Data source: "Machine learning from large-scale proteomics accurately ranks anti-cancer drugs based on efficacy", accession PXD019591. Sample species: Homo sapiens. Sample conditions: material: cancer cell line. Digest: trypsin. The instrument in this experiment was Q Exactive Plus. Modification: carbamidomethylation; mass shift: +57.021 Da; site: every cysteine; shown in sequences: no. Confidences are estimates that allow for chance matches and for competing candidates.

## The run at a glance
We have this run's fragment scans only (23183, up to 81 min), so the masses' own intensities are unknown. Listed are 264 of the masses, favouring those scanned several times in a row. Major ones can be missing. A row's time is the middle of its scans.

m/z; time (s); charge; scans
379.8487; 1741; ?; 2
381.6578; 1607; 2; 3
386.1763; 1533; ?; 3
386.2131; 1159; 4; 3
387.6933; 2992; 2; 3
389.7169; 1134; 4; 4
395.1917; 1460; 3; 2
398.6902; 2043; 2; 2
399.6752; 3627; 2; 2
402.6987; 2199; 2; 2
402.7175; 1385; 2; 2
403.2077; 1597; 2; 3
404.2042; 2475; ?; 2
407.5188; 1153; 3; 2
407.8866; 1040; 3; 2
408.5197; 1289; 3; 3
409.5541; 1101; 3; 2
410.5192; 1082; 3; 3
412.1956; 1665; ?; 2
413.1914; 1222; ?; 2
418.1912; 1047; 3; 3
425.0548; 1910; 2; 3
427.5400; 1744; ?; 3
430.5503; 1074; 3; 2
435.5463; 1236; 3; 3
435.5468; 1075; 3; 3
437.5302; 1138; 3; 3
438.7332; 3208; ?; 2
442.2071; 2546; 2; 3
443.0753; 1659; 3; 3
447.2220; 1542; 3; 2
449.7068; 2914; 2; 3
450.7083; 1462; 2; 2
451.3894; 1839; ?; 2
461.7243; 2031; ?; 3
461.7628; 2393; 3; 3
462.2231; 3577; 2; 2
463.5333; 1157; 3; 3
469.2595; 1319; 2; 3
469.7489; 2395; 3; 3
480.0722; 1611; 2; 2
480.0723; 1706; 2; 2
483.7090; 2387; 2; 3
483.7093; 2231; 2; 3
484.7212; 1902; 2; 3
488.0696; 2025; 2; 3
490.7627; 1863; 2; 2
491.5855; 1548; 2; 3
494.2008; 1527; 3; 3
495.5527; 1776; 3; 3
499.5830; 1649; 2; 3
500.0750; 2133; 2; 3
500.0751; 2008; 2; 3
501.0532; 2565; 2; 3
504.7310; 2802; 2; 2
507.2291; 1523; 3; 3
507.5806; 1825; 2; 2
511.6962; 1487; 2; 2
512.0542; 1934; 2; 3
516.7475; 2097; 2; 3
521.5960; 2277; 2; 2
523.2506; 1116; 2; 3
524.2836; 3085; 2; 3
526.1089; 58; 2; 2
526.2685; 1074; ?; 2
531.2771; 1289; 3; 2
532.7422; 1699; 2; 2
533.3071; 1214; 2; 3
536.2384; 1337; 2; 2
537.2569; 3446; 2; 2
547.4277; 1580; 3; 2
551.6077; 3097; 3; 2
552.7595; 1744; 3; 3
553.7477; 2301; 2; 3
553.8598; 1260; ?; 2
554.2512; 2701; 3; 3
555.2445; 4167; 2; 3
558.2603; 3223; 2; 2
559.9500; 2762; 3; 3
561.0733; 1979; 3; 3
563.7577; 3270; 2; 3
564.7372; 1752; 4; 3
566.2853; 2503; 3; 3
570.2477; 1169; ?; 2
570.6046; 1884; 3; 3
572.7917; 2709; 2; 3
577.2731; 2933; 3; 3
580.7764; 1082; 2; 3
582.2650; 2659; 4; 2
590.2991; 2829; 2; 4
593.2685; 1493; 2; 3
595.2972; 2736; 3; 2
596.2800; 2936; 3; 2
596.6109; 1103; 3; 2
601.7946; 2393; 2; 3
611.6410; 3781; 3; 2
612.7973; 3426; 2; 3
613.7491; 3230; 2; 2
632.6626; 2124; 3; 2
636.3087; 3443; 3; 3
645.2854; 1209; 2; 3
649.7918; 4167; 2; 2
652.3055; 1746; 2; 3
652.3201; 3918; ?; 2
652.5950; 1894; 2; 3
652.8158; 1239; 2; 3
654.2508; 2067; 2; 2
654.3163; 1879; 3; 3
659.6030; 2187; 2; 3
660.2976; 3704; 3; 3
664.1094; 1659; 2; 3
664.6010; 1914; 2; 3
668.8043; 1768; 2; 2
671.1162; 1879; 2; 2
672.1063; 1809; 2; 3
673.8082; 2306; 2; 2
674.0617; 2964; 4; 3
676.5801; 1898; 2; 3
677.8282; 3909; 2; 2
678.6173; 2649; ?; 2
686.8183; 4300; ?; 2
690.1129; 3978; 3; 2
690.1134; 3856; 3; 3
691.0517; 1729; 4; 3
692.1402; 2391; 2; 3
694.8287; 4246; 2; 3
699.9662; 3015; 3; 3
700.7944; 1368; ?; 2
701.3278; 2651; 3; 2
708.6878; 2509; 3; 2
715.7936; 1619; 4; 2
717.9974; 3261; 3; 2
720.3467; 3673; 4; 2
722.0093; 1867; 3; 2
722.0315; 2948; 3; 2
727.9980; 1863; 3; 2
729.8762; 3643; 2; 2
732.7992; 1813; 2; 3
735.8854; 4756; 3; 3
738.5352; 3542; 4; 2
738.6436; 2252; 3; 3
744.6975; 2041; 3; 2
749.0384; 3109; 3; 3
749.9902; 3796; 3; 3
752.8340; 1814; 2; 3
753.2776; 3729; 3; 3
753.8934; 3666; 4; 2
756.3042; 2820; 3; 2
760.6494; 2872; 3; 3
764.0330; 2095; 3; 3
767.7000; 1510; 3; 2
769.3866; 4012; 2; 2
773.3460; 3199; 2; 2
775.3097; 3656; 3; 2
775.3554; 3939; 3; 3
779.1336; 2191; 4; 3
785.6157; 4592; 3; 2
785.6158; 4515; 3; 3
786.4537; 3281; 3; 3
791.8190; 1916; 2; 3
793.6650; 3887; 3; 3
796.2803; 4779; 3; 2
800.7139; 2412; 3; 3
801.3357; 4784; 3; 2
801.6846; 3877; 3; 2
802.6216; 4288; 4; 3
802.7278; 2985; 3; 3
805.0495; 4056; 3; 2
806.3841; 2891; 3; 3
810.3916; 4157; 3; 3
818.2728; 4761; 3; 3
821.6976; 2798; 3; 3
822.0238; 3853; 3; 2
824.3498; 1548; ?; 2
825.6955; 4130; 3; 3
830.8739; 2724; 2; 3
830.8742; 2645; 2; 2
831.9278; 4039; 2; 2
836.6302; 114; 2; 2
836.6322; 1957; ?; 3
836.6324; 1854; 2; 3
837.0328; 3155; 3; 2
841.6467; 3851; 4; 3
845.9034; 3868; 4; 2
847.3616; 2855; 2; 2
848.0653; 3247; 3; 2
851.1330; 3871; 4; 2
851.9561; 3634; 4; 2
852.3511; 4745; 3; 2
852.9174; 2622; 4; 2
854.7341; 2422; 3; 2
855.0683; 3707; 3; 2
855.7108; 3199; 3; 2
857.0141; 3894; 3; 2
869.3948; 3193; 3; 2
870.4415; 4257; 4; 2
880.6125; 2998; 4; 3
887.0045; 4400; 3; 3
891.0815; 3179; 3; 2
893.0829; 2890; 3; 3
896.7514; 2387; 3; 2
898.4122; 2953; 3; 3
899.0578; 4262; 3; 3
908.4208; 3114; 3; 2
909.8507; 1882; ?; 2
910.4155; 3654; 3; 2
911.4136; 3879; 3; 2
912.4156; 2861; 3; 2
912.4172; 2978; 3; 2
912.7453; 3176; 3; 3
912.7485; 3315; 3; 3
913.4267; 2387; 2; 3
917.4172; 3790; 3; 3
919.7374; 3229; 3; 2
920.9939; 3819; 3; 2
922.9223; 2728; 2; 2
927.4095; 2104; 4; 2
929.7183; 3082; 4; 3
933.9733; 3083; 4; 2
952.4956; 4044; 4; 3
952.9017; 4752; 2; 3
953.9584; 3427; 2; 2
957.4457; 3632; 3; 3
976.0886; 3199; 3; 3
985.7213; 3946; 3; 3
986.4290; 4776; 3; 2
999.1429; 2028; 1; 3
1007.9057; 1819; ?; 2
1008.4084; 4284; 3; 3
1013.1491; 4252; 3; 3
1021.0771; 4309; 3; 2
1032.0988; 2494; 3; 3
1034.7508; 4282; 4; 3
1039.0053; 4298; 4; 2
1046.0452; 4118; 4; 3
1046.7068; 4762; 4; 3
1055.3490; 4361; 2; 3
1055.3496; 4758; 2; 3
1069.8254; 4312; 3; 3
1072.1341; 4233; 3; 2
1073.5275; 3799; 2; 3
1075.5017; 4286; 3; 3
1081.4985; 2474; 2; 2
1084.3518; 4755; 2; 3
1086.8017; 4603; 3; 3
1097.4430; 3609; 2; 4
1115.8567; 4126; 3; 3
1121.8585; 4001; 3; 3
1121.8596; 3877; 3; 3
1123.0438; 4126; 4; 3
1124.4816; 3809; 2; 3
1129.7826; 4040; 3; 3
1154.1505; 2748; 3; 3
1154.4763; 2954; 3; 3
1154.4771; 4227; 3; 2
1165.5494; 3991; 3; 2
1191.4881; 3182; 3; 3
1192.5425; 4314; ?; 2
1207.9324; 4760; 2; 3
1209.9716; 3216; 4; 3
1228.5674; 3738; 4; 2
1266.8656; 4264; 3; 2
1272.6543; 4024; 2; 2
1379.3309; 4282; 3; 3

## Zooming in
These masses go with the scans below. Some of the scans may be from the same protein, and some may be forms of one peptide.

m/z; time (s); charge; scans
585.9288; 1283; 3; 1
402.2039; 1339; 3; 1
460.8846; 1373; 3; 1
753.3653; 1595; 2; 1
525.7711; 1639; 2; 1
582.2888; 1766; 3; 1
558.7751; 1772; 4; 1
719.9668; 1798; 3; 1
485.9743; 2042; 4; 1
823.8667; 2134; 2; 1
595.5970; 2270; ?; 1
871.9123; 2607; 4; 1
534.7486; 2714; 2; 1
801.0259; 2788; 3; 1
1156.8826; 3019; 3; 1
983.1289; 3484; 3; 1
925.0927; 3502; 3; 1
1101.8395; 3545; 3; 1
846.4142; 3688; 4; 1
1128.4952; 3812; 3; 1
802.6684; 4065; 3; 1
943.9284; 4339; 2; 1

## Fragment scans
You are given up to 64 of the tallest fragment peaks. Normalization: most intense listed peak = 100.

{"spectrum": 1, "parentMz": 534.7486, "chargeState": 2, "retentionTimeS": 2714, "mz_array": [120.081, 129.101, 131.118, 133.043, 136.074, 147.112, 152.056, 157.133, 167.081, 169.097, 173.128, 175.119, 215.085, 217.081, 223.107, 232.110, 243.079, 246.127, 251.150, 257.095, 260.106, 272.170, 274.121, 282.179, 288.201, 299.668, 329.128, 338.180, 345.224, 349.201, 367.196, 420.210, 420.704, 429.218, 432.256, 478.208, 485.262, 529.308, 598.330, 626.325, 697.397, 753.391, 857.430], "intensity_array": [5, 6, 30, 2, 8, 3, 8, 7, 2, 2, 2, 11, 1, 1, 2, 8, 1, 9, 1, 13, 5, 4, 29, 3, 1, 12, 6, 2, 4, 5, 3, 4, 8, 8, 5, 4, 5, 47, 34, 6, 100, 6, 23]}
Rank 1: LCVS[+79.9663]PSGLR (prob. 99%)
Protein: TBC1 domain family member 1 (TBC1D1, Q86TI0)
Matched peaks: 697.397 -> y(7)-H3PO4 | 529.308 -> y(5) | 598.330 -> y(6)-H3PO4 | 274.121 -> b(2) | 857.430 -> y(8)-H3PO4 | 299.668 -> y(6)-H3PO4(2+) | 175.119 -> y(1) | 246.127 -> a(2) | 429.218 -> y(8)-H3PO4(2+) | 232.110 -> internal-CV-CO | 432.256 -> y(4) | 349.201 -> y(7)-H3PO4(2+) | 260.106 -> internal-CV | 478.208 -> y(8)(2+) | 345.224 -> y(3) | 133.043 -> imm(C(cam)) | 288.201 -> y(2)

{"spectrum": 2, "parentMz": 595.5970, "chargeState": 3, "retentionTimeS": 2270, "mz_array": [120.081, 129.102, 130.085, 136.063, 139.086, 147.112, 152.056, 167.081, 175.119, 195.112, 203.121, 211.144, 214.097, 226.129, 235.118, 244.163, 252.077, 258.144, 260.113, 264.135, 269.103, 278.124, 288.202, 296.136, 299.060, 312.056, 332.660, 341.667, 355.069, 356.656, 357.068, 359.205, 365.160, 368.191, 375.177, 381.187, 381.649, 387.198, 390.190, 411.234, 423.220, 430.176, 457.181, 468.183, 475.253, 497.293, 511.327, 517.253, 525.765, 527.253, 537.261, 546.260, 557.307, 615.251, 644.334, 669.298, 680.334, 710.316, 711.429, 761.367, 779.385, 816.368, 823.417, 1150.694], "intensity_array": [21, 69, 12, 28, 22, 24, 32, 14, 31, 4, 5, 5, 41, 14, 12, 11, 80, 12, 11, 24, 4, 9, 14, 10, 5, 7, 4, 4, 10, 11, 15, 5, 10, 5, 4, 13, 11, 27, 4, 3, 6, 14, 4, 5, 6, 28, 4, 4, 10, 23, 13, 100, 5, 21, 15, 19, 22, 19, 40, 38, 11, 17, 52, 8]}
Rank 1: ASHGDFPLTPHAS[+79.9663]PDR (prob. 99%)
Protein: Semaphorin-6B (SEMA6B, Q9H3T3)
Matched peaks: 761.367 -> y(7)-H3PO4 | 175.119 -> y(1) | 387.198 -> y(3) | 264.135 -> y(5)-H3PO4(2+) | 527.253 -> y(5)-H3PO4 | 120.081 -> imm(F) | 615.251 -> b(6) | 430.176 -> y(7)(2+) | 381.187 -> y(7)-H3PO4(2+) | 356.656 -> b(7)(2+) | 381.649 -> y(6)(2+) | 296.136 -> b(3) | 278.124 -> b(3)-H2O | 468.183 -> b(5) | 457.181 -> internal-HGDF | 332.660 -> y(6)-H3PO4(2+)

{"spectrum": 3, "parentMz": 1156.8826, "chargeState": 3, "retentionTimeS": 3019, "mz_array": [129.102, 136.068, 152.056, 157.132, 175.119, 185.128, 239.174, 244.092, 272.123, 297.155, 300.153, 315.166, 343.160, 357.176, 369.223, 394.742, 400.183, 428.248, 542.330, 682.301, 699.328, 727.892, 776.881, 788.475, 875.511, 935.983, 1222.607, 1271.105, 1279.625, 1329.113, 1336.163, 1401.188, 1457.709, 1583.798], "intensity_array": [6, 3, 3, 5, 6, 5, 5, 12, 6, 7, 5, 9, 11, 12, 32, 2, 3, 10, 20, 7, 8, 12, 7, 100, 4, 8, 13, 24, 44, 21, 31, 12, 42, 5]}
Rank 1: IADGVNEINTENMVSSIEPEKQDS[+79.9663]PPPKPPR (prob. 90%)
Protein: Tyrosine-protein phosphatase non-receptor type 12 (PTPN12, Q05209)
Matched peaks: 788.475 -> y(7) | 369.223 -> y(3) | 1329.113 -> y(23)(2+) | 357.176 -> b(4) | 727.892 -> y(13)-H3PO4(2+) | 1401.188 -> y(25)-H3PO4(2+) | 244.092 -> internal-NE | 343.160 -> internal-VNE | 935.983 -> y(17)-H3PO4(2+) | 699.328 -> b(7) | 776.881 -> y(13)(2+) | 682.301 -> b(7)-NH3 | 175.119 -> y(1) | 272.123 -> internal-DGV | 185.128 -> b(2) | 157.132 -> a(2) | 300.153 -> b(3) | 400.183 -> internal-GVNE | 394.742 -> y(7)(2+)

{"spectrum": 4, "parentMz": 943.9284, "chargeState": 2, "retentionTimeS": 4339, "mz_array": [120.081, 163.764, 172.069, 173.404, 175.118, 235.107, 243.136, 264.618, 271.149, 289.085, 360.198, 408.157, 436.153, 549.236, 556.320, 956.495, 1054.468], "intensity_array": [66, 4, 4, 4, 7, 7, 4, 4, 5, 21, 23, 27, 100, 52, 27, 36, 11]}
Rank 1: [+42.0106]-MDFLLGNPFSS[+79.9663]PVGQR (prob. 75%); else [+42.0106]-MDFLLGNPFS[+79.9663]SPVGQR (prob. 15%)
Localization is not certain.
Protein: Target of Myb1 membrane trafficking protein (TOM1, O60784)
Matched peaks, assuming the first: 436.153 -> b(3) | 120.081 -> imm(F) | 549.236 -> b(4) | 956.495 -> y(9)-H3PO4 | 408.157 -> a(3) | 556.320 -> y(5) | 360.198 -> y(3) | 289.085 -> b(2) | 1054.468 -> y(9) | 235.107 -> internal-FS | 175.118 -> y(1) | 172.069 -> internal-GN

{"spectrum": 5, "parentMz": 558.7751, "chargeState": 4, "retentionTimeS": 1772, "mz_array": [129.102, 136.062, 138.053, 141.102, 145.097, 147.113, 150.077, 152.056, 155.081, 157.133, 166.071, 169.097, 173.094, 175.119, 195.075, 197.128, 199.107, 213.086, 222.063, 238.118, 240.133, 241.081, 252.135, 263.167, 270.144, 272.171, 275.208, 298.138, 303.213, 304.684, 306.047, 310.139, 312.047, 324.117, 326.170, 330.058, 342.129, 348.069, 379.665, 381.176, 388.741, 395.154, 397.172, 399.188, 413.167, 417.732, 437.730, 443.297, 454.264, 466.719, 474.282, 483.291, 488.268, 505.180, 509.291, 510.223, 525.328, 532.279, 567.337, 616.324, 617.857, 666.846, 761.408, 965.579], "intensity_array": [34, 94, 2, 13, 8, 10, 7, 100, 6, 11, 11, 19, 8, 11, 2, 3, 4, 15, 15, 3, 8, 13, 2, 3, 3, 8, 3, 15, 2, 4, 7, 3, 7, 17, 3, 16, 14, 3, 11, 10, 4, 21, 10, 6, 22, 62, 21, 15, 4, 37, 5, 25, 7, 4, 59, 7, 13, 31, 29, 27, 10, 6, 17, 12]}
Rank 1: [+42.0106]-SETAPAETATPAPVEKS[+79.9663]PAKK (prob. 90%)
Protein: Histone H1.5 (H1-5, P16401)
Matched peaks: 129.102 -> y(1)-H2O | 532.279 -> y(9)(2+) | 567.337 -> y(11)-H3PO4(2+) | 616.324 -> y(11)(2+) | 483.291 -> y(9)-H3PO4(2+) | 413.167 -> b(4)-H2O | 298.138 -> internal-PAE | 443.297 -> y(4) | 342.129 -> b(3)-H2O | 241.081 -> b(2)-H2O | 965.579 -> y(9)-H3PO4 | 147.113 -> y(1) | 617.857 -> y(12)-H3PO4(2+) | 240.133 -> internal-APA | 510.223 -> b(5)-H2O | 666.846 -> y(12)(2+) | 399.188 -> internal-ETAP | 454.264 -> internal-PVEK | 270.144 -> internal-TAP | 275.208 -> y(2) | 326.170 -> internal-PVE | 252.135 -> internal-TAP-H2O

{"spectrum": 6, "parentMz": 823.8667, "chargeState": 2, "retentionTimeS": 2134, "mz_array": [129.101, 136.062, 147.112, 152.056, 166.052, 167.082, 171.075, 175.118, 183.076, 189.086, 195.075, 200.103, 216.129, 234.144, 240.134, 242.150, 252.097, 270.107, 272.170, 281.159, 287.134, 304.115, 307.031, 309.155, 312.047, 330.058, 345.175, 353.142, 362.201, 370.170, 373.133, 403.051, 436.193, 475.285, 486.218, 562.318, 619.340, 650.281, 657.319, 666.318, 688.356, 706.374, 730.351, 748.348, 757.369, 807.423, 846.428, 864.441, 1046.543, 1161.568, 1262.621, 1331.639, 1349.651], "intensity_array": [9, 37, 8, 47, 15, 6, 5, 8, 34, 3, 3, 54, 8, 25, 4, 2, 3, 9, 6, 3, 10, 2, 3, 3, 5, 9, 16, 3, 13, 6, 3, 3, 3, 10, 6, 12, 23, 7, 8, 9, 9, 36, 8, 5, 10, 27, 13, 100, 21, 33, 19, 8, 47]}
Rank 1: AQSTDS[+79.9663]LGTSGSLQSK (prob. 99%)
Protein: Rab GTPase-binding effector protein 1 (RABEP1, Q15276)
Matched peaks: 864.441 -> y(9) | 200.103 -> b(2) | 1349.651 -> y(14)-H3PO4 | 706.374 -> y(7) | 183.076 -> b(2)-NH3 | 1161.568 -> y(12)-H3PO4 | 807.423 -> y(8) | 234.144 -> y(2) | 619.340 -> y(6) | 1046.543 -> y(11)-H3PO4 | 1262.621 -> y(13)-H3PO4 | 345.175 -> y(3)-NH3 | 362.201 -> y(3) | 846.428 -> y(9)-H2O | 562.318 -> y(5) | 287.134 -> b(3) | 475.285 -> y(4) | 688.356 -> y(7)-H2O | 270.107 -> b(3)-NH3 | 129.101 -> y(1)-H2O | 147.112 -> y(1) | 370.170 -> b(4)-H2O | 171.075 -> internal-ST-H2O | 189.086 -> internal-ST | 304.115 -> internal-STD | 242.150 -> internal-LQ

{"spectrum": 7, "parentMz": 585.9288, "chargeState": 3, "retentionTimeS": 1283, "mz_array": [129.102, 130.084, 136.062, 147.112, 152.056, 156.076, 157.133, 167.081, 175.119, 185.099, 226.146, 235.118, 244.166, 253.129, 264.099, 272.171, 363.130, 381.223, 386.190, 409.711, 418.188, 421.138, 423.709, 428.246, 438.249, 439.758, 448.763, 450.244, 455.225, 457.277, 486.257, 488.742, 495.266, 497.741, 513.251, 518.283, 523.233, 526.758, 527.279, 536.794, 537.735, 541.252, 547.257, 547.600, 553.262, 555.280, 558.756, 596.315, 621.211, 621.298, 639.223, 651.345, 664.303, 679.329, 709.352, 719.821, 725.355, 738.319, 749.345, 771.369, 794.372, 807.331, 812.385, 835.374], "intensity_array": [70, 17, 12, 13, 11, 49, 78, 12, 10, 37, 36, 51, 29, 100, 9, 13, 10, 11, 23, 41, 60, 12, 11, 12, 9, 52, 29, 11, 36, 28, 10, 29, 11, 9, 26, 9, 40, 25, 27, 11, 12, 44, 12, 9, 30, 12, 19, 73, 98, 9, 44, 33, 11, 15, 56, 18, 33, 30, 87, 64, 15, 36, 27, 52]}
Rank 1: ALQHTES[+79.9663]PSETNKPH (prob. 75%); else ALQHT[+79.9663]ESPSETNKPH (prob. 20%)
Localization is not certain.
Protein: E3 ubiquitin-protein ligase TRIP12 (TRIP12, Q14669)
Matched peaks, assuming the first: 253.129 -> y(2) | 157.133 -> a(2) | 596.315 -> y(5) | 235.118 -> y(2)-H2O | 156.076 -> y(1) | 455.225 -> y(8)(2+) | 725.355 -> y(6) | 553.262 -> precursor-H3PO4(3+) | 812.385 -> y(7) | 794.372 -> y(7)-H2O | 495.266 -> y(4) | 423.709 -> b(8)-H3PO4(2+) | 381.223 -> y(3) | 450.244 -> b(4)

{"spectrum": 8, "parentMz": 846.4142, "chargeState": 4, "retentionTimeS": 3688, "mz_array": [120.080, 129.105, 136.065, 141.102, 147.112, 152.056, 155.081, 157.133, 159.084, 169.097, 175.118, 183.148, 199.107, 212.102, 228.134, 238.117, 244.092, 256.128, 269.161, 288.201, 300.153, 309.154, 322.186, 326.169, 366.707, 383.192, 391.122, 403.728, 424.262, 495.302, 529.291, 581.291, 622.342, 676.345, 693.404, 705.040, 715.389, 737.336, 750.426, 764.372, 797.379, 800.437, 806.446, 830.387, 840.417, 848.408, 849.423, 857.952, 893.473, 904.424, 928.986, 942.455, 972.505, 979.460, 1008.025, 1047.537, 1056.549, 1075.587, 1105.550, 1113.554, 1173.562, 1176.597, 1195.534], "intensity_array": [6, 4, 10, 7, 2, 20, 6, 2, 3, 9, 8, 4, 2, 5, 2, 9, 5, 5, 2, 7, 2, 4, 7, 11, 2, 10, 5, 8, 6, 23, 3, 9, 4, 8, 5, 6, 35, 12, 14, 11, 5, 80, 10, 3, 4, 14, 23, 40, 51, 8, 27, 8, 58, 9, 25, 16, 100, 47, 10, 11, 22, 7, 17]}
Rank 1: RVVS[+79.9663]APTGPLDPASAADGLPRPWSPPPTGS[+79.9663]LR (prob. 70%); else RVVS[+79.9663]APTGPLDPASAADGLPRPWSPPPT[+79.9663]GSLR (prob. 25%)
Localization is not certain.
Protein: Semaphorin-6B (SEMA6B, Q9H3T3)
Matched peaks, assuming the first: 1056.549 -> y(21)-H3PO4(2+) | 800.437 -> y(15)-H3PO4(2+) | 972.505 -> y(19)-H3PO4(2+) | 893.473 -> y(9)-H3PO4 | 1075.587 -> b(11)-H3PO4 | 857.952 -> y(16)-H3PO4(2+) | 715.389 -> y(13)-H3PO4(2+) | 928.986 -> y(18)-H3PO4(2+) | 1008.025 -> y(20)-H3PO4(2+) | 849.423 -> y(15)(2+) | 495.302 -> b(5)-H3PO4 | 1173.562 -> b(11) | 750.426 -> b(8)-H3PO4 | 848.408 -> b(8) | 764.372 -> y(13)(2+) | 326.169 -> internal-PLD | 383.192 -> internal-GPLD | 806.446 -> y(8)-H3PO4 | 581.291 -> internal-PTGPLD | 238.117 -> internal-PTG-H2O | 169.097 -> internal-AP | 942.455 -> y(17)(2+) | 904.424 -> y(8) | 403.728 -> y(8)-H3PO4(2+) | 175.118 -> y(1) | 141.102 -> internal-AP-CO | 288.201 -> y(2) | 1176.597 -> y(11)-H3PO4 | 120.080 -> b(2)-NH3(2+) | 155.081 -> internal-GP | 424.262 -> b(4)-H3PO4 | 256.128 -> internal-PTG | 244.092 -> internal-ADG | 693.404 -> b(7)-H3PO4 | 840.417 -> y(15)-H2O(2+) | 622.342 -> b(13)-H3PO4(2+) | 830.387 -> b(8)-H2O | 199.107 -> internal-PT

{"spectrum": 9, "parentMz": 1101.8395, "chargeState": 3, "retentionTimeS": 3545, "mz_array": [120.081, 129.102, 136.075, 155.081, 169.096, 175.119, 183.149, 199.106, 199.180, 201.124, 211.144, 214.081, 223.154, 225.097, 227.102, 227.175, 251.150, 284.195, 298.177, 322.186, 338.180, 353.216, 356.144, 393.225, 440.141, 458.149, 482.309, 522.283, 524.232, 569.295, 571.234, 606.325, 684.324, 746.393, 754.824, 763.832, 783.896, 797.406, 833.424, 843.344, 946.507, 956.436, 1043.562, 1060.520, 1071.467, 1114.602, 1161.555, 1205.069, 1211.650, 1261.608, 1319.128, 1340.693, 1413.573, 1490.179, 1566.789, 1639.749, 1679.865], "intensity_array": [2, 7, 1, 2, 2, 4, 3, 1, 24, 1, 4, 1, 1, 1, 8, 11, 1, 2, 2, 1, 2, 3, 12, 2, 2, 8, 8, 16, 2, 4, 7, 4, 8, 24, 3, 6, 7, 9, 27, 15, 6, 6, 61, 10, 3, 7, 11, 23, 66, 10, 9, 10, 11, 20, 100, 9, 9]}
Rank 1: LLGS[+79.9663]SEDLSSDSESHLPEEPAPLSPQQAFR (prob. 55%); else LLGSS[+79.9663]EDLSSDSESHLPEEPAPLSPQQAFR (prob. 40%)
Localization is not certain.
Protein: TBC1 domain family member 1 (TBC1D1, Q86TI0)
Matched peaks, assuming the first: 1566.789 -> y(14) | 1211.650 -> y(11) | 1043.562 -> y(9) | 833.424 -> y(7) | 746.393 -> y(6) | 199.180 -> a(2) | 1205.069 -> y(22)(2+) | 1490.179 -> y(28)-H3PO4(2+) | 522.283 -> y(9)(2+) | 356.144 -> internal-PEE | 1161.555 -> y(21)(2+) | 227.175 -> b(2) | 1261.608 -> y(23)(2+) | 1340.693 -> y(12) | 1060.520 -> y(19)(2+) | 1319.128 -> y(24)(2+) | 1639.749 -> b(16)-H3PO4 | 797.406 -> b(8)-H3PO4 | 1679.865 -> y(15) | 684.324 -> b(7)-H3PO4 | 227.102 -> internal-PE | 1114.602 -> y(10) | 783.896 -> y(14)(2+) | 763.832 -> b(15)-H3PO4(2+) | 946.507 -> y(8) | 606.325 -> y(11)(2+) | 175.119 -> y(1) | 569.295 -> b(6)-H3PO4 | 211.144 -> internal-LP | 183.149 -> internal-LP-CO | 353.216 -> b(4)-H3PO4 | 524.232 -> internal-PEEPA | 338.180 -> internal-SHL | 298.177 -> internal-PLS | 393.225 -> y(3) | 284.195 -> b(3) | 120.081 -> imm(F) | 169.096 -> internal-PA | 322.186 -> y(2) | 201.124 -> internal-LS | 199.106 -> internal-PE-CO | 225.097 -> internal-SH | 223.154 -> internal-HL-CO | 251.150 -> internal-HL

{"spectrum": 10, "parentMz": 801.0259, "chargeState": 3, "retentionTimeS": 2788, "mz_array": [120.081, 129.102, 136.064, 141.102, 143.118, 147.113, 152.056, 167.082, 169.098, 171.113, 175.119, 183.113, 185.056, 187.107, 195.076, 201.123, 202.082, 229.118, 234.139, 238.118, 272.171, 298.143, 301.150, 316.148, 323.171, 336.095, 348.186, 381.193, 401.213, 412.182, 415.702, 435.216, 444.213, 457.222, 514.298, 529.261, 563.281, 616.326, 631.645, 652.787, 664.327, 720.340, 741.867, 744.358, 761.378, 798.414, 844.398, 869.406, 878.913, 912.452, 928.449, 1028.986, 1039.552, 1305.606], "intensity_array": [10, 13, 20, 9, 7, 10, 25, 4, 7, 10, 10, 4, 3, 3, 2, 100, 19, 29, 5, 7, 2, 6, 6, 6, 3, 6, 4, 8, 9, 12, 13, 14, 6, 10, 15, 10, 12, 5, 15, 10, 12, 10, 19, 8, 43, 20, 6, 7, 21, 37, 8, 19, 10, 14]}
Rank 1: DLSNVSNIHSSFATS[+79.9663]PTGASNSK (prob. 90%)
Protein: Ankyrin repeat domain-containing protein 12 (ANKRD12, Q6UB98)
Matched peaks: 201.123 -> a(2) | 761.378 -> y(8) | 229.118 -> b(2) | 202.082 -> internal-SN | 435.216 -> y(4) | 415.702 -> y(9)-H3PO4(2+) | 129.102 -> y(1)-H2O | 563.281 -> y(6) | 664.327 -> y(7) | 412.182 -> b(4)-H2O | 120.081 -> imm(F) | 529.261 -> b(5) | 147.113 -> y(1) | 381.193 -> y(8)(2+) | 744.358 -> y(8)-NH3 | 169.098 -> internal-VS-H2O | 301.150 -> internal-SNV | 844.398 -> y(17)-H3PO4(2+) | 298.143 -> b(3)-H2O | 316.148 -> b(3) | 348.186 -> y(3) | 187.107 -> internal-VS

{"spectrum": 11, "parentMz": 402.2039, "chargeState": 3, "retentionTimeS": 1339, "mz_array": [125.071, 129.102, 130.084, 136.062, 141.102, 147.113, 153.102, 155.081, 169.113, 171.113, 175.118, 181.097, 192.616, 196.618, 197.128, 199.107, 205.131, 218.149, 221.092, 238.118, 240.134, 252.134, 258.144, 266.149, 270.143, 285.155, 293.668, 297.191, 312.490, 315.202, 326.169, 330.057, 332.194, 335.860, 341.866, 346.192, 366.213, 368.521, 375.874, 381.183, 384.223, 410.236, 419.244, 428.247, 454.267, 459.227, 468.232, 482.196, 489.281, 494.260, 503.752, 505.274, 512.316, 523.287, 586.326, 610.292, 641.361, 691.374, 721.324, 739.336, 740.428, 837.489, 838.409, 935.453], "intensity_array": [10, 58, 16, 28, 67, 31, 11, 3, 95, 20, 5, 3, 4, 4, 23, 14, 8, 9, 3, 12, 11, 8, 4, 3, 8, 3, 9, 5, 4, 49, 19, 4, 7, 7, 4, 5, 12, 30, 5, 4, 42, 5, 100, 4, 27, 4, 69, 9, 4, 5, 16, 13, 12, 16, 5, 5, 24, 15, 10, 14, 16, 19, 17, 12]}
Rank 1: TPAPVEKS[+79.9663]PAK (prob. 99%)
Protein: Histone H1.5 (H1-5, P16401)
Matched peaks: 419.244 -> y(8)-H3PO4(2+) | 468.232 -> y(8)(2+) | 129.102 -> y(1)-H2O | 315.202 -> y(3) | 384.223 -> y(4)-H3PO4 | 147.113 -> y(1) | 368.521 -> y(10)(3+) | 454.267 -> internal-PVEK | 641.361 -> y(6)-H3PO4 | 197.128 -> internal-PV | 171.113 -> a(2) | 326.169 -> internal-PVE | 837.489 -> y(8)-H3PO4 | 838.409 -> y(7) | 130.084 -> y(1)-NH3 | 503.752 -> y(9)(2+) | 740.428 -> y(7)-H3PO4 | 739.336 -> y(6) | 199.107 -> b(2) | 512.316 -> y(5)-H3PO4 | 935.453 -> y(8) | 240.134 -> internal-EK-H2O | 721.324 -> y(6)-H2O | 482.196 -> y(4) | 218.149 -> y(2) | 252.134 -> b(3)-H2O | 270.143 -> b(3) | 610.292 -> y(5) | 494.260 -> internal-PAPVE | 297.191 -> y(3)-H2O | 192.616 -> y(4)-H3PO4(2+) | 312.490 -> y(8)(3+) | 258.144 -> internal-EK | 459.227 -> y(8)-H2O(2+) | 181.097 -> b(2)-H2O | 266.149 -> internal-PAP

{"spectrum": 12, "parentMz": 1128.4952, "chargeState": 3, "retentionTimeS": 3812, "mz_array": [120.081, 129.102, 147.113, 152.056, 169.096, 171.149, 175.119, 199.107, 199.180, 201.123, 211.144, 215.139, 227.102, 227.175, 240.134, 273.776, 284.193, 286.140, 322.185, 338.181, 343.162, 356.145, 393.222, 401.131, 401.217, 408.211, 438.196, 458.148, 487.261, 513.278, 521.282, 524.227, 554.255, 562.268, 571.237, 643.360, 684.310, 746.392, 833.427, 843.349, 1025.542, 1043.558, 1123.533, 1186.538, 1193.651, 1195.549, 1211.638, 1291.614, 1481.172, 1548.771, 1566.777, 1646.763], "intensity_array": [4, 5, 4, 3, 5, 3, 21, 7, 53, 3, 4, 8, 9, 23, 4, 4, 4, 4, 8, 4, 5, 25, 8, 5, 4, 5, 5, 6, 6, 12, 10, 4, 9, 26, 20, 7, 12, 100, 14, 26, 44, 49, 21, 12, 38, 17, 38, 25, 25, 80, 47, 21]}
Rank 1: LLGSS[+79.9663]EDLSSDSESHLPEEPAPLS[+79.9663]PQQAFR (prob. 35%); else LLGS[+79.9663]SEDLSSDSESHLPEEPAPLS[+79.9663]PQQAFR (prob. 25%); else LLGSSEDLS[+79.9663]SDSESHLPEEPAPLS[+79.9663]PQQAFR (prob. 10%); else LLGSSEDLSS[+79.9663]DSESHLPEEPAPLS[+79.9663]PQQAFR (prob. 5%)
Localization is not certain.
Protein: TBC1 domain family member 1 (TBC1D1, Q86TI0), if the peptide is right
Matched peaks, assuming the first: 746.392 -> y(6) | 1548.771 -> y(14)-H3PO4 | 199.180 -> a(2) | 1025.542 -> y(9)-H3PO4 | 1193.651 -> y(11)-H3PO4 | 562.268 -> y(9)(2+) | 356.145 -> internal-PEE | 1291.614 -> y(11) | 227.175 -> b(2) | 1123.533 -> y(9) | 175.119 -> y(1) | 1646.763 -> y(14) | 513.278 -> y(9)-H3PO4(2+) | 684.310 -> b(7)-H3PO4 | 521.282 -> y(4) | 227.102 -> internal-PE | 393.222 -> y(3) | 322.185 -> y(2) | 199.107 -> internal-PE-CO | 169.096 -> internal-PA | 408.211 -> y(7)-H3PO4(2+) | 338.181 -> internal-SHL | 284.193 -> b(3) | 211.144 -> internal-LP | 120.081 -> imm(F) | 201.123 -> internal-LS

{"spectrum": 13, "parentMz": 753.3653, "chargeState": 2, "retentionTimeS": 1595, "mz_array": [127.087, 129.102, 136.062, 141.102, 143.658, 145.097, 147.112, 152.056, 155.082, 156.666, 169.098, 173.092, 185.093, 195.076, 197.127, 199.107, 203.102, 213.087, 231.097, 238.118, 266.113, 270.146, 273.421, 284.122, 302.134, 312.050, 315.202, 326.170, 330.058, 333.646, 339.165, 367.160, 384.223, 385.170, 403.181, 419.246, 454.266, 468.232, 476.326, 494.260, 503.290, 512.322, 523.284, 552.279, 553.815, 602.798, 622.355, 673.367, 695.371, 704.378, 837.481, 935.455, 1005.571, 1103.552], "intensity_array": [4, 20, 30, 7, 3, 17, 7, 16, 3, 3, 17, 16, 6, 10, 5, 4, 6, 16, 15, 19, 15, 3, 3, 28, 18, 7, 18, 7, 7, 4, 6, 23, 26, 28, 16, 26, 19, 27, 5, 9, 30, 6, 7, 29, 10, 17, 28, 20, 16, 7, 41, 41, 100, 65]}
Compared with scan 11, this peptide measures about 301.13 Da heavier. Shared peaks include scan 11's y(1), y(3), y(8) and y(8)(2+).
Rank 1: ETATPAPVEKS[+79.9663]PAK (prob. 99%)
Protein: Histone H1.5 (H1-5, P16401)
Matched peaks: 1005.571 -> y(10)-H3PO4 | 1103.552 -> y(10) | 837.481 -> y(8)-H3PO4 | 935.455 -> y(8) | 503.290 -> y(10)-H3PO4(2+) | 552.279 -> y(10)(2+) | 284.122 -> b(3)-H2O | 385.170 -> b(4)-H2O | 622.355 -> internal-PAPVEK | 468.232 -> y(8)(2+) | 384.223 -> y(4)-H3PO4 | 419.246 -> y(8)-H3PO4(2+) | 129.102 -> y(1)-H2O | 454.266 -> internal-PVEK | 302.134 -> b(3) | 315.202 -> y(3) | 602.798 -> y(11)(2+) | 169.098 -> internal-PA | 145.097 -> internal-TA-CO | 213.087 -> b(2)-H2O | 173.092 -> internal-TA | 403.181 -> b(4) | 231.097 -> b(2) | 553.815 -> y(11)-H3PO4(2+) | 494.260 -> internal-PAPVE | 704.378 -> precursor-H3PO4(2+) | 147.112 -> y(1) | 326.170 -> internal-PVE | 141.102 -> internal-PA-CO | 512.322 -> y(5)-H3PO4 | 203.102 -> a(2) | 197.127 -> internal-PV | 199.107 -> internal-TP | 155.082 -> internal-TA-H2O | 270.146 -> internal-ATP

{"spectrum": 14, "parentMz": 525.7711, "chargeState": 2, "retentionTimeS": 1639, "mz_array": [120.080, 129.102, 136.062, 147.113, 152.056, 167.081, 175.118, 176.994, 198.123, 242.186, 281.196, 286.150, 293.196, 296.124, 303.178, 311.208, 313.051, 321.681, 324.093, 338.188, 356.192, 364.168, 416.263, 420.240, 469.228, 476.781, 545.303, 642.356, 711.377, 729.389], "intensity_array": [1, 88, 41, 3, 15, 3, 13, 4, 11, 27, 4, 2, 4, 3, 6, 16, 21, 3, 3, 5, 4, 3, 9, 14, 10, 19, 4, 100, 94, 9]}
Rank 1: LKS[+79.9663]PEIQR (prob. 99%)
Protein: Large ribosomal subunit protein uL4 (RPL4, P36578)
Matched peaks: 642.356 -> y(5) | 711.377 -> y(6)-H3PO4 | 242.186 -> b(2) | 476.781 -> precursor-H3PO4(2+) | 311.208 -> b(3)-H3PO4 | 420.240 -> y(7)-H3PO4(2+) | 175.118 -> y(1) | 469.228 -> y(7)(2+) | 416.263 -> y(3) | 303.178 -> y(2) | 356.192 -> y(6)-H3PO4(2+) | 545.303 -> y(4) | 321.681 -> y(5)(2+) | 286.150 -> y(2)-NH3

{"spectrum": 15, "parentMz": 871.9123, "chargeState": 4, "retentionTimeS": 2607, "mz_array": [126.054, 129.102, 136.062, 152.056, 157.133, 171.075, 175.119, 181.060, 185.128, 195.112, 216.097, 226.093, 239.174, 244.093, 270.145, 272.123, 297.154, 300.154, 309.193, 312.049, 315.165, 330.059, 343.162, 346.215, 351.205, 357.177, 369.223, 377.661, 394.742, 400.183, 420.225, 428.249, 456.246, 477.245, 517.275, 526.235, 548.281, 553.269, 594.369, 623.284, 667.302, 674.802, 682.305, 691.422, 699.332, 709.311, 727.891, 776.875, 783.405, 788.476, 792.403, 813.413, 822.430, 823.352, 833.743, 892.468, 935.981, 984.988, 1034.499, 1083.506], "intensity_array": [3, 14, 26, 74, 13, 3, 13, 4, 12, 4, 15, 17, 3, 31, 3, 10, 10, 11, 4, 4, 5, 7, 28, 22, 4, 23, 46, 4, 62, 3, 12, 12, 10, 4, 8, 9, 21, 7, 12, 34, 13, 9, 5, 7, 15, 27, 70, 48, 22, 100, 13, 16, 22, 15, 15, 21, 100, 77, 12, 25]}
Against scan 3, this peptide measures about 15.99 Da heavier. Recurring here: that scan's b(3), b(4), b(7), y(1), y(3), y(7), y(7)(2+) and y(13)(2+).
Rank 1: IADGVNEINTENM[+15.9949]VSSIEPEKQDS[+79.9663]PPPKPPR (prob. 99%)
Protein: Tyrosine-protein phosphatase non-receptor type 12 (PTPN12, Q05209)
Matched peaks: 935.981 -> y(17)-H3PO4(2+) | 788.476 -> y(7) | 727.891 -> y(13)-H3PO4(2+) | 394.742 -> y(7)(2+) | 776.875 -> y(13)(2+) | 369.223 -> y(3) | 244.093 -> internal-NE | 343.162 -> internal-VNE | 357.177 -> b(4) | 346.215 -> y(6)(2+) | 892.468 -> y(16)-H3PO4(2+) | 699.332 -> b(7) | 216.097 -> internal-NT | 792.403 -> y(14)-H3PO4(2+) | 175.119 -> y(1) | 157.133 -> a(2) | 594.369 -> y(5) | 428.249 -> a(5) | 185.128 -> b(2) | 1034.499 -> y(18)(2+) | 300.154 -> b(3) | 456.246 -> b(5) | 272.123 -> internal-DGV | 553.269 -> b(6)-NH3 | 691.422 -> y(6) | 682.305 -> b(7)-NH3 | 195.112 -> internal-PP | 400.183 -> internal-GVNE

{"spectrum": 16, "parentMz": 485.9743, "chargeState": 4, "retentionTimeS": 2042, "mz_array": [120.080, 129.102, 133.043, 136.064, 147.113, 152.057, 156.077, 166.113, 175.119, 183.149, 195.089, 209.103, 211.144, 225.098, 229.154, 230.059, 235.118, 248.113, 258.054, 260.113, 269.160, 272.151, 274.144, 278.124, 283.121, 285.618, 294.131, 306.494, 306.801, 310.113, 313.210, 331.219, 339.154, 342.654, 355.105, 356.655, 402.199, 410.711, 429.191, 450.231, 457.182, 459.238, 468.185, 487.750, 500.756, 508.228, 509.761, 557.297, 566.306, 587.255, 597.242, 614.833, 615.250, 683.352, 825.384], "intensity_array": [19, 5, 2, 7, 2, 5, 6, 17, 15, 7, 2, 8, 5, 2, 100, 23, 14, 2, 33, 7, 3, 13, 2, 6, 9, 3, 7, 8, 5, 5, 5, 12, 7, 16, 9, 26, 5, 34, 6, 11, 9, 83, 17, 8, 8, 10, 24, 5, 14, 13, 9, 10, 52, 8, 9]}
Against scan 2, this peptide measures about 156.10 Da heavier. Recurring here: that scan's b(5), b(6), b(7)(2+) and y(1). Moved by the same mass, divided by the ion's charge: scan 2's y(7)(2+) to 508.228 (y(8)(2+) here).
Rank 1: ASHGDFPLTPHAS[+79.9663]PDRR (prob. 99%)
Protein: Semaphorin-6B (SEMA6B, Q9H3T3)
Matched peaks: 459.238 -> y(8)-H3PO4(2+) | 615.250 -> b(6) | 410.711 -> y(7)-H3PO4(2+) | 356.655 -> b(7)(2+) | 509.761 -> y(9)-H3PO4(2+) | 120.080 -> imm(F) | 468.185 -> b(5) | 166.113 -> y(2)(2+) | 175.119 -> y(1) | 235.118 -> internal-PH | 566.306 -> y(10)-H3PO4(2+) | 272.151 -> y(4)(2+) | 587.255 -> a(6) | 331.219 -> y(2) | 508.228 -> y(8)(2+) | 614.833 -> y(11)-H3PO4(2+) | 457.182 -> internal-HGDF | 597.242 -> b(6)-H2O | 825.384 -> b(8) | 209.103 -> internal-HA | 683.352 -> y(6)-H3PO4 | 339.154 -> y(8)(3+) | 183.149 -> internal-PL-CO | 278.124 -> b(3)-H2O | 310.113 -> internal-HGD | 211.144 -> internal-PL | 306.801 -> y(7)(3+) | 313.210 -> y(2)-H2O | 225.098 -> internal-SH | 195.089 -> internal-HG

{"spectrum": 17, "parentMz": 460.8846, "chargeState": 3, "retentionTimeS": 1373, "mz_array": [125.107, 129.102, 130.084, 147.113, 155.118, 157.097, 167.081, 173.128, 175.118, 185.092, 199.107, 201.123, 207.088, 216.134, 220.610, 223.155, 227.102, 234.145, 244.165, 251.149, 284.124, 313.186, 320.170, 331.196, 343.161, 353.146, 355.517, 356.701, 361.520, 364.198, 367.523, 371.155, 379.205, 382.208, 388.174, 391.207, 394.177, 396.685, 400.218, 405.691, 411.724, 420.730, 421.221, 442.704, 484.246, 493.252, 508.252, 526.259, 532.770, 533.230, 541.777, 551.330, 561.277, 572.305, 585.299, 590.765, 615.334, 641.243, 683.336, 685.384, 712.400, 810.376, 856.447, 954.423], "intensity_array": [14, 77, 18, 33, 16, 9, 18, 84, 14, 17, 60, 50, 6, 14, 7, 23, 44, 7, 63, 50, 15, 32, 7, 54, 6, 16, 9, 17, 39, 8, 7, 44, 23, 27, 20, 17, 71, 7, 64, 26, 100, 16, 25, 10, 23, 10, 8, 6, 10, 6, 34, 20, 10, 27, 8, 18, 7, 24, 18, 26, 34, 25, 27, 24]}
Rank 1: LSPEGSPSKS[+79.9663]PSK (prob. 95%)
Protein: Gamma-adducin (ADD3, Q9UEY8)
Matched peaks: 173.128 -> a(2) | 129.102 -> y(1)-H2O | 394.177 -> y(11)(3+) | 400.218 -> y(4)-H3PO4 | 331.196 -> y(3) | 201.123 -> b(2) | 371.155 -> internal-SPEG | 712.400 -> y(7)-H3PO4 | 541.777 -> y(11)-H3PO4(2+) | 147.113 -> y(1) | 313.186 -> y(3)-H2O | 856.447 -> y(9)-H3PO4 | 405.691 -> y(7)(2+) | 810.376 -> y(7) | 954.423 -> y(9) | 130.084 -> y(1)-NH3 | 590.765 -> y(11)(2+) | 356.701 -> y(7)-H3PO4(2+) | 284.124 -> internal-PEG | 216.134 -> y(2)-H2O | 493.252 -> y(10)-H3PO4(2+) | 157.097 -> y(3)-H2O(2+) | 585.299 -> y(12)-H3PO4(2+) | 234.145 -> y(2) | 396.685 -> y(7)-H2O(2+) | 533.230 -> y(10)-H2O(2+)

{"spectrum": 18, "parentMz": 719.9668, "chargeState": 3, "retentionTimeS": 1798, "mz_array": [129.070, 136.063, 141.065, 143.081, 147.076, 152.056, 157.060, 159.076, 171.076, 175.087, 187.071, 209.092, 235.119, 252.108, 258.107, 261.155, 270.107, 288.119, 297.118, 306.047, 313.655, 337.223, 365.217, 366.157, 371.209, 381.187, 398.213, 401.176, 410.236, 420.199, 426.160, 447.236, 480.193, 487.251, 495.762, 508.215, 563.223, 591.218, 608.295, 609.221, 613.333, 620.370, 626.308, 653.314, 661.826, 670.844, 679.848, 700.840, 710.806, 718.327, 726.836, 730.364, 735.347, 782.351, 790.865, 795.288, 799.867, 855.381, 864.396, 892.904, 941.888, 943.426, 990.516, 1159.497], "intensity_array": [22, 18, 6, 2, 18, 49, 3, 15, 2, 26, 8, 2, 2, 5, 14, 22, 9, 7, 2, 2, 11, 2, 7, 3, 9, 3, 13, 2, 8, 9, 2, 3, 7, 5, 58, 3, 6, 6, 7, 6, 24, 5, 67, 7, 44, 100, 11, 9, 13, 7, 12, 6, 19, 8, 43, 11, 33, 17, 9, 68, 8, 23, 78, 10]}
Rank 1: SSTGEES[+79.9663]GSEHPPAVPMHNK (prob. 95%)
Protein: Ribosomal RNA processing protein 1 homolog B (RRP1B, Q14684)
Matched peaks: 990.516 -> y(9) | 892.904 -> y(17)-H3PO4(2+) | 626.308 -> y(5) | 495.762 -> y(9)(2+) | 799.867 -> y(15)-H3PO4(2+) | 943.426 -> y(18)-H3PO4(2+) | 261.155 -> y(2) | 735.347 -> y(14)-H3PO4(2+) | 147.076 -> a(2) | 159.076 -> internal-TG | 258.107 -> b(3)-H2O | 398.213 -> y(3) | 313.655 -> y(5)(2+) | 864.396 -> y(16)-H3PO4(2+) | 700.840 -> y(13)(2+) | 270.107 -> internal-TGE-H2O | 941.888 -> y(17)(2+) | 187.071 -> internal-GE | 288.119 -> internal-TGE | 365.217 -> internal-PPAV | 591.218 -> b(6) | 141.065 -> internal-TG-H2O | 487.251 -> y(9)-NH3(2+) | 252.108 -> internal-HN | 381.187 -> y(3)-NH3 | 447.236 -> y(8)(2+) | 157.060 -> b(2)-H2O | 366.157 -> internal-PMH | 235.119 -> internal-HP

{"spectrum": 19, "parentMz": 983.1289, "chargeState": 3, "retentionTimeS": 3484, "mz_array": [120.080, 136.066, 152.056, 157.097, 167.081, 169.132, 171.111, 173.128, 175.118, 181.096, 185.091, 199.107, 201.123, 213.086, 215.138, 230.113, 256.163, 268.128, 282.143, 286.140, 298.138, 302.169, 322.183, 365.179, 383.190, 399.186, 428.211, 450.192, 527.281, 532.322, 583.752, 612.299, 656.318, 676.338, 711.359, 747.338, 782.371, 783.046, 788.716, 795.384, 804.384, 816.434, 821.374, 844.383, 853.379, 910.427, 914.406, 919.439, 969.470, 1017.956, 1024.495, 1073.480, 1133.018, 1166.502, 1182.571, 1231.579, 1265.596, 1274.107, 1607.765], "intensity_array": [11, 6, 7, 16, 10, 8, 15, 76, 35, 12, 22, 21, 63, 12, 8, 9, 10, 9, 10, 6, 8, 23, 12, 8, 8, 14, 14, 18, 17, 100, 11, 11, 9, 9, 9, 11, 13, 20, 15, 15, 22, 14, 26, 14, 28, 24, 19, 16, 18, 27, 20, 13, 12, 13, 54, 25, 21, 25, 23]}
Rank 1: SLTPSPTTQVETPDLVDHDNTS[+79.9663]PLFR (prob. 85%); else SLTPSPTTQVETPDLVDHDNT[+79.9663]SPLFR (prob. 5%)
Localization is not certain.
Protein: Tyrosine-protein phosphatase non-receptor type 12 (PTPN12, Q05209)
Matched peaks, assuming the first: 532.322 -> y(4) | 173.128 -> a(2) | 201.123 -> b(2) | 1182.571 -> y(21)-H3PO4(2+) | 175.118 -> y(1) | 853.379 -> y(14)(2+) | 1017.956 -> y(17)(2+) | 302.169 -> b(3) | 1607.765 -> y(14)-H3PO4 | 804.384 -> y(14)-H3PO4(2+) | 185.091 -> internal-PS | 199.107 -> internal-TP | 914.406 -> y(7) | 527.281 -> internal-PTTQV | 157.097 -> internal-PS-CO | 919.439 -> y(16)-H3PO4(2+) | 171.111 -> internal-TP-CO | 816.434 -> y(7)-H3PO4 | 844.383 -> y(14)-H2O(2+) | 428.211 -> internal-PTTQ | 1166.502 -> y(9) | 1073.480 -> y(18)-NH3(2+) | 181.096 -> internal-TP-H2O | 213.086 -> internal-PD | 322.183 -> y(2) | 583.752 -> y(9)(2+) | 747.338 -> y(12)(2+) | 120.080 -> imm(F) | 612.299 -> internal-PSPTTQ | 167.081 -> internal-PS-H2O | 282.143 -> internal-PSP | 230.113 -> internal-TQ | 656.318 -> internal-PTTQVE | 268.128 -> internal-TPS-H2O | 215.138 -> internal-LT | 383.190 -> internal-TPSP | 286.140 -> internal-TPS

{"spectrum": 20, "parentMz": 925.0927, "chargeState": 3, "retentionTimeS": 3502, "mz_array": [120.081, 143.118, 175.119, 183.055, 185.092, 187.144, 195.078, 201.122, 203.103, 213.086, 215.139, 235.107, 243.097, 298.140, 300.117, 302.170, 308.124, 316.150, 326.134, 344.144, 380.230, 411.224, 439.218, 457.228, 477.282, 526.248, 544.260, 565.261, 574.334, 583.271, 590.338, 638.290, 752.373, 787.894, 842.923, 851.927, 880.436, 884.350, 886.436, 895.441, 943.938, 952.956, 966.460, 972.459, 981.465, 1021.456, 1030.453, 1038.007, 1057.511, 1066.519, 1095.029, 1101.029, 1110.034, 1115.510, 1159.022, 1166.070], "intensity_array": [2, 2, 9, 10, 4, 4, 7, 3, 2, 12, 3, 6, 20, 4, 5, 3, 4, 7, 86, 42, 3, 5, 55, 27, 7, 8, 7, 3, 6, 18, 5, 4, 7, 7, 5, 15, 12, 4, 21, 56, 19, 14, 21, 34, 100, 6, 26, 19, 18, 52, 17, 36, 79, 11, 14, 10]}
Rank 1: [+42.0106]-AETLSGLGDSGAAGAAALSSAS[+79.9663]SETGTRR (prob. 25%); else [+42.0106]-AETLSGLGDSGAAGAAALSSASS[+79.9663]ETGTRR (prob. 25%); else [+42.0106]-AETLSGLGDSGAAGAAALSS[+79.9663]ASSETGTRR (prob. 20%); else [+42.0106]-AETLSGLGDSGAAGAAALS[+79.9663]SASSETGTRR (prob. 20%)
Localization is not certain.
Protein: Scaffold attachment factor B1 (SAFB, Q15424)
Matched peaks, assuming the first: 981.465 -> y(22)-H3PO4(2+) | 326.134 -> b(3)-H2O | 1110.034 -> y(25)-H3PO4(2+) | 895.441 -> y(20)-H3PO4(2+) | 439.218 -> b(4)-H2O | 1066.519 -> y(24)-H3PO4(2+) | 344.144 -> b(3) | 457.228 -> b(4) | 243.097 -> b(2) | 1038.007 -> y(23)-H3PO4(2+) | 583.271 -> b(6)-H2O | 851.927 -> y(19)-H3PO4(2+) | 1159.022 -> y(25)(2+) | 952.956 -> y(21)-H3PO4(2+) | 1115.510 -> y(24)(2+) | 175.119 -> y(1) | 526.248 -> b(5)-H2O | 752.373 -> y(16)-H3PO4(2+) | 787.894 -> y(17)-H3PO4(2+) | 544.260 -> b(5) | 316.150 -> a(3) | 1021.456 -> y(22)-H2O(2+) | 590.338 -> y(5) | 187.144 -> internal-TL-CO | 215.139 -> internal-TL | 201.122 -> internal-LS | 302.170 -> internal-TLS

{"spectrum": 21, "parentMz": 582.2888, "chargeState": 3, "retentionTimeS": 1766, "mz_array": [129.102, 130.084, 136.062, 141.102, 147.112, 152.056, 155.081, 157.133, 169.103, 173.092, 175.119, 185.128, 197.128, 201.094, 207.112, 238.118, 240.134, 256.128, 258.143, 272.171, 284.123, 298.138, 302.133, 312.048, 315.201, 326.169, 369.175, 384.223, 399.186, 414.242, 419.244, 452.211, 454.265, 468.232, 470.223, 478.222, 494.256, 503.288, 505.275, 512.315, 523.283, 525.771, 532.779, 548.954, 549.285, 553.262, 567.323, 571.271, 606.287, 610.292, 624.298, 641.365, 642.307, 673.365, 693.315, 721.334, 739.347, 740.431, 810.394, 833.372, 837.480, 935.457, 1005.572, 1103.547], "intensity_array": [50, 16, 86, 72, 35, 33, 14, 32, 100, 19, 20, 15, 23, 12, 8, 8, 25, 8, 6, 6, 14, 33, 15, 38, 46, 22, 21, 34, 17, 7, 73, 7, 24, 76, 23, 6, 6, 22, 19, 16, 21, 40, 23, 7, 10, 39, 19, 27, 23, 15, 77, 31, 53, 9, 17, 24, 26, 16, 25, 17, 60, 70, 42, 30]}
Relative to scan 13, this peptide measures about 239.13 Da heavier. Shared peaks include scan 13's y(1), y(3), y(8), y(8)(2+) and y(10). Shifted by that mass: that scan's b(2) to 470.223 (b(5) here), b(4) to 642.307 (b(7) here).
Rank 1: APAETATPAPVEKS[+79.9663]PAK (prob. 95%)
Protein: Histone H1.5 (H1-5, P16401)
Matched peaks: 624.298 -> b(7)-H2O | 468.232 -> y(8)(2+) | 419.244 -> y(8)-H3PO4(2+) | 141.102 -> a(2) | 935.457 -> y(8) | 837.480 -> y(8)-H3PO4 | 642.307 -> b(7) | 129.102 -> y(1)-H2O | 315.201 -> y(3) | 1005.572 -> y(10)-H3PO4 | 147.112 -> y(1) | 384.223 -> y(4)-H3PO4 | 298.138 -> internal-PAE | 641.365 -> y(6)-H3PO4 | 1103.547 -> y(10) | 571.271 -> internal-PAETAT | 240.134 -> b(3) | 810.394 -> b(9) | 454.265 -> internal-PVEK | 197.128 -> internal-PV | 470.223 -> b(5) | 326.169 -> internal-PVE | 503.288 -> y(10)-H3PO4(2+) | 369.175 -> b(4) | 173.092 -> internal-TA | 399.186 -> internal-PAET | 130.084 -> y(1)-NH3 | 740.431 -> y(7)-H3PO4 | 512.315 -> y(5)-H3PO4 | 610.292 -> y(5) | 302.133 -> internal-AET | 284.123 -> internal-AET-H2O | 155.081 -> internal-TA-H2O | 452.211 -> b(5)-H2O | 494.256 -> internal-PAPVE | 258.143 -> internal-EK

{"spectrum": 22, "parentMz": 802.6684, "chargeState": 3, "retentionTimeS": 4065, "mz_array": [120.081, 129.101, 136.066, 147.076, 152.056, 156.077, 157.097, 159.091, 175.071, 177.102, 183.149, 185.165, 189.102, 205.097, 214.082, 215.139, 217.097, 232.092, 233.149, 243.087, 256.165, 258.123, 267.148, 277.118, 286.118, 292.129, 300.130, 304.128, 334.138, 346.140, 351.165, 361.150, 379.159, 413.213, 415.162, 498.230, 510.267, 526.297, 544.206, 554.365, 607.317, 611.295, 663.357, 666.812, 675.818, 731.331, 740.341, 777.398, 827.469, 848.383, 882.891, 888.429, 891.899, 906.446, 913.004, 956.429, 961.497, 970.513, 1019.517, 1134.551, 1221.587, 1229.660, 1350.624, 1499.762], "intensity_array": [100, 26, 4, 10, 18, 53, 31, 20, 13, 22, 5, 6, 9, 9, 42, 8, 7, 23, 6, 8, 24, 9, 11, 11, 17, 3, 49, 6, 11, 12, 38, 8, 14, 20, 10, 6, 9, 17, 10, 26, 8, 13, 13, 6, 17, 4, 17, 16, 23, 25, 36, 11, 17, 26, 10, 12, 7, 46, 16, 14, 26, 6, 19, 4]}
Rank 1: SSGFFSS[+79.9663]FEESDIENHLISGH (prob. 95%); else SSGFFS[+79.9663]SFEESDIENHLISGH (prob. 5%)
Localization is not certain.
Protein: TBC1 domain family member 1 (TBC1D1, Q86TI0)
Matched peaks, assuming the first: 120.081 -> imm(F) | 156.077 -> y(1) | 300.130 -> y(3) | 214.082 -> b(3)-H2O | 351.165 -> a(4) | 906.446 -> y(8) | 1221.587 -> y(11) | 848.383 -> y(15)-H3PO4(2+) | 232.092 -> b(3) | 177.102 -> internal-GF-CO | 413.213 -> y(4) | 1350.624 -> y(12) | 675.818 -> y(12)(2+) | 891.899 -> y(16)-H3PO4(2+) | 526.297 -> y(5) | 740.341 -> y(13)(2+) | 1019.517 -> y(9) | 777.398 -> y(7) | 1134.551 -> y(10) | 379.159 -> b(4) | 663.357 -> y(6) | 175.071 -> b(2) | 611.295 -> y(11)(2+) | 277.118 -> internal-FE | 888.429 -> y(8)-H2O | 147.076 -> a(2) | 510.267 -> y(9)(2+) | 205.097 -> internal-GF | 361.150 -> b(4)-H2O | 666.812 -> y(12)-H2O(2+) | 731.331 -> y(13)-H2O(2+) | 292.129 -> internal-SGF

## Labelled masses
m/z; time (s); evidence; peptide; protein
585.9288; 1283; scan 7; ALQHTES[+79.9663]PSETNKPH (site uncertain); TRIP12
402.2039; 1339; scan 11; TPAPVEKS[+79.9663]PAK; H1-5
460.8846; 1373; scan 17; LSPEGSPSKS[+79.9663]PSK; ADD3
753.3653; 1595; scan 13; ETATPAPVEKS[+79.9663]PAK; H1-5
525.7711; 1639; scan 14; LKS[+79.9663]PEIQR; RPL4
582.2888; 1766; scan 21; APAETATPAPVEKS[+79.9663]PAK; H1-5
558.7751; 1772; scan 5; [+42.0106]-SETAPAETATPAPVEKS[+79.9663]PAKK; H1-5
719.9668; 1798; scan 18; SSTGEES[+79.9663]GSEHPPAVPMHNK; RRP1B
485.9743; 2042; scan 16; ASHGDFPLTPHAS[+79.9663]PDRR; SEMA6B
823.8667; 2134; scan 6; AQSTDS[+79.9663]LGTSGSLQSK; RABEP1
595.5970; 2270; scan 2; ASHGDFPLTPHAS[+79.9663]PDR; SEMA6B
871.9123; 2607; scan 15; IADGVNEINTENM[+15.9949]VSSIEPEKQDS[+79.9663]PPPKPPR; PTPN12
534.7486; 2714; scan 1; LCVS[+79.9663]PSGLR; TBC1D1
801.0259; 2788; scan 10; DLSNVSNIHSSFATS[+79.9663]PTGASNSK; ANKRD12
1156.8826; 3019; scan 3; IADGVNEINTENMVSSIEPEKQDS[+79.9663]PPPKPPR; PTPN12
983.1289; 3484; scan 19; SLTPSPTTQVETPDLVDHDNTS[+79.9663]PLFR (site uncertain); PTPN12
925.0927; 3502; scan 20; [+42.0106]-AETLSGLGDSGAAGAAALSSAS[+79.9663]SETGTRR (site uncertain); SAFB
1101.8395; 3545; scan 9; LLGS[+79.9663]SEDLSSDSESHLPEEPAPLSPQQAFR (site uncertain); TBC1D1
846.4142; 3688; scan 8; RVVS[+79.9663]APTGPLDPASAADGLPRPWSPPPTGS[+79.9663]LR (site uncertain); SEMA6B
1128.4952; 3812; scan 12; LLGSS[+79.9663]EDLSSDSESHLPEEPAPLS[+79.9663]PQQAFR (only a guess); TBC1D1, if the peptide is right
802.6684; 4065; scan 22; SSGFFSS[+79.9663]FEESDIENHLISGH (site uncertain); TBC1D1
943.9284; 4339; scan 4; [+42.0106]-MDFLLGNPFSS[+79.9663]PVGQR (site uncertain); TOM1

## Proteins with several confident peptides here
- Scans 1, 9 and 22: 3 peptides of TBC1 domain family member 1 (TBC1D1, Q86TI0). These scans cover residues 66-74, 257-277 and 562-591 of its 1168 residues. Scan 12 may belong here too.
- Scans 2, 8 and 16: 3 peptides of Semaphorin-6B (SEMA6B, Q9H3T3). These scans cover residues 782-830 of its 888 residues.
- Scans 3, 15 and 19: 2 peptides of Tyrosine-protein phosphatase non-receptor type 12 (PTPN12, Q05209). These scans cover residues 309-339 and 567-592 of its 780 residues.
- Scans 5, 11, 13 and 21: 4 peptides of Histone H1.5 (H1-5, P16401). These scans cover residues 2-22 of its 226 residues.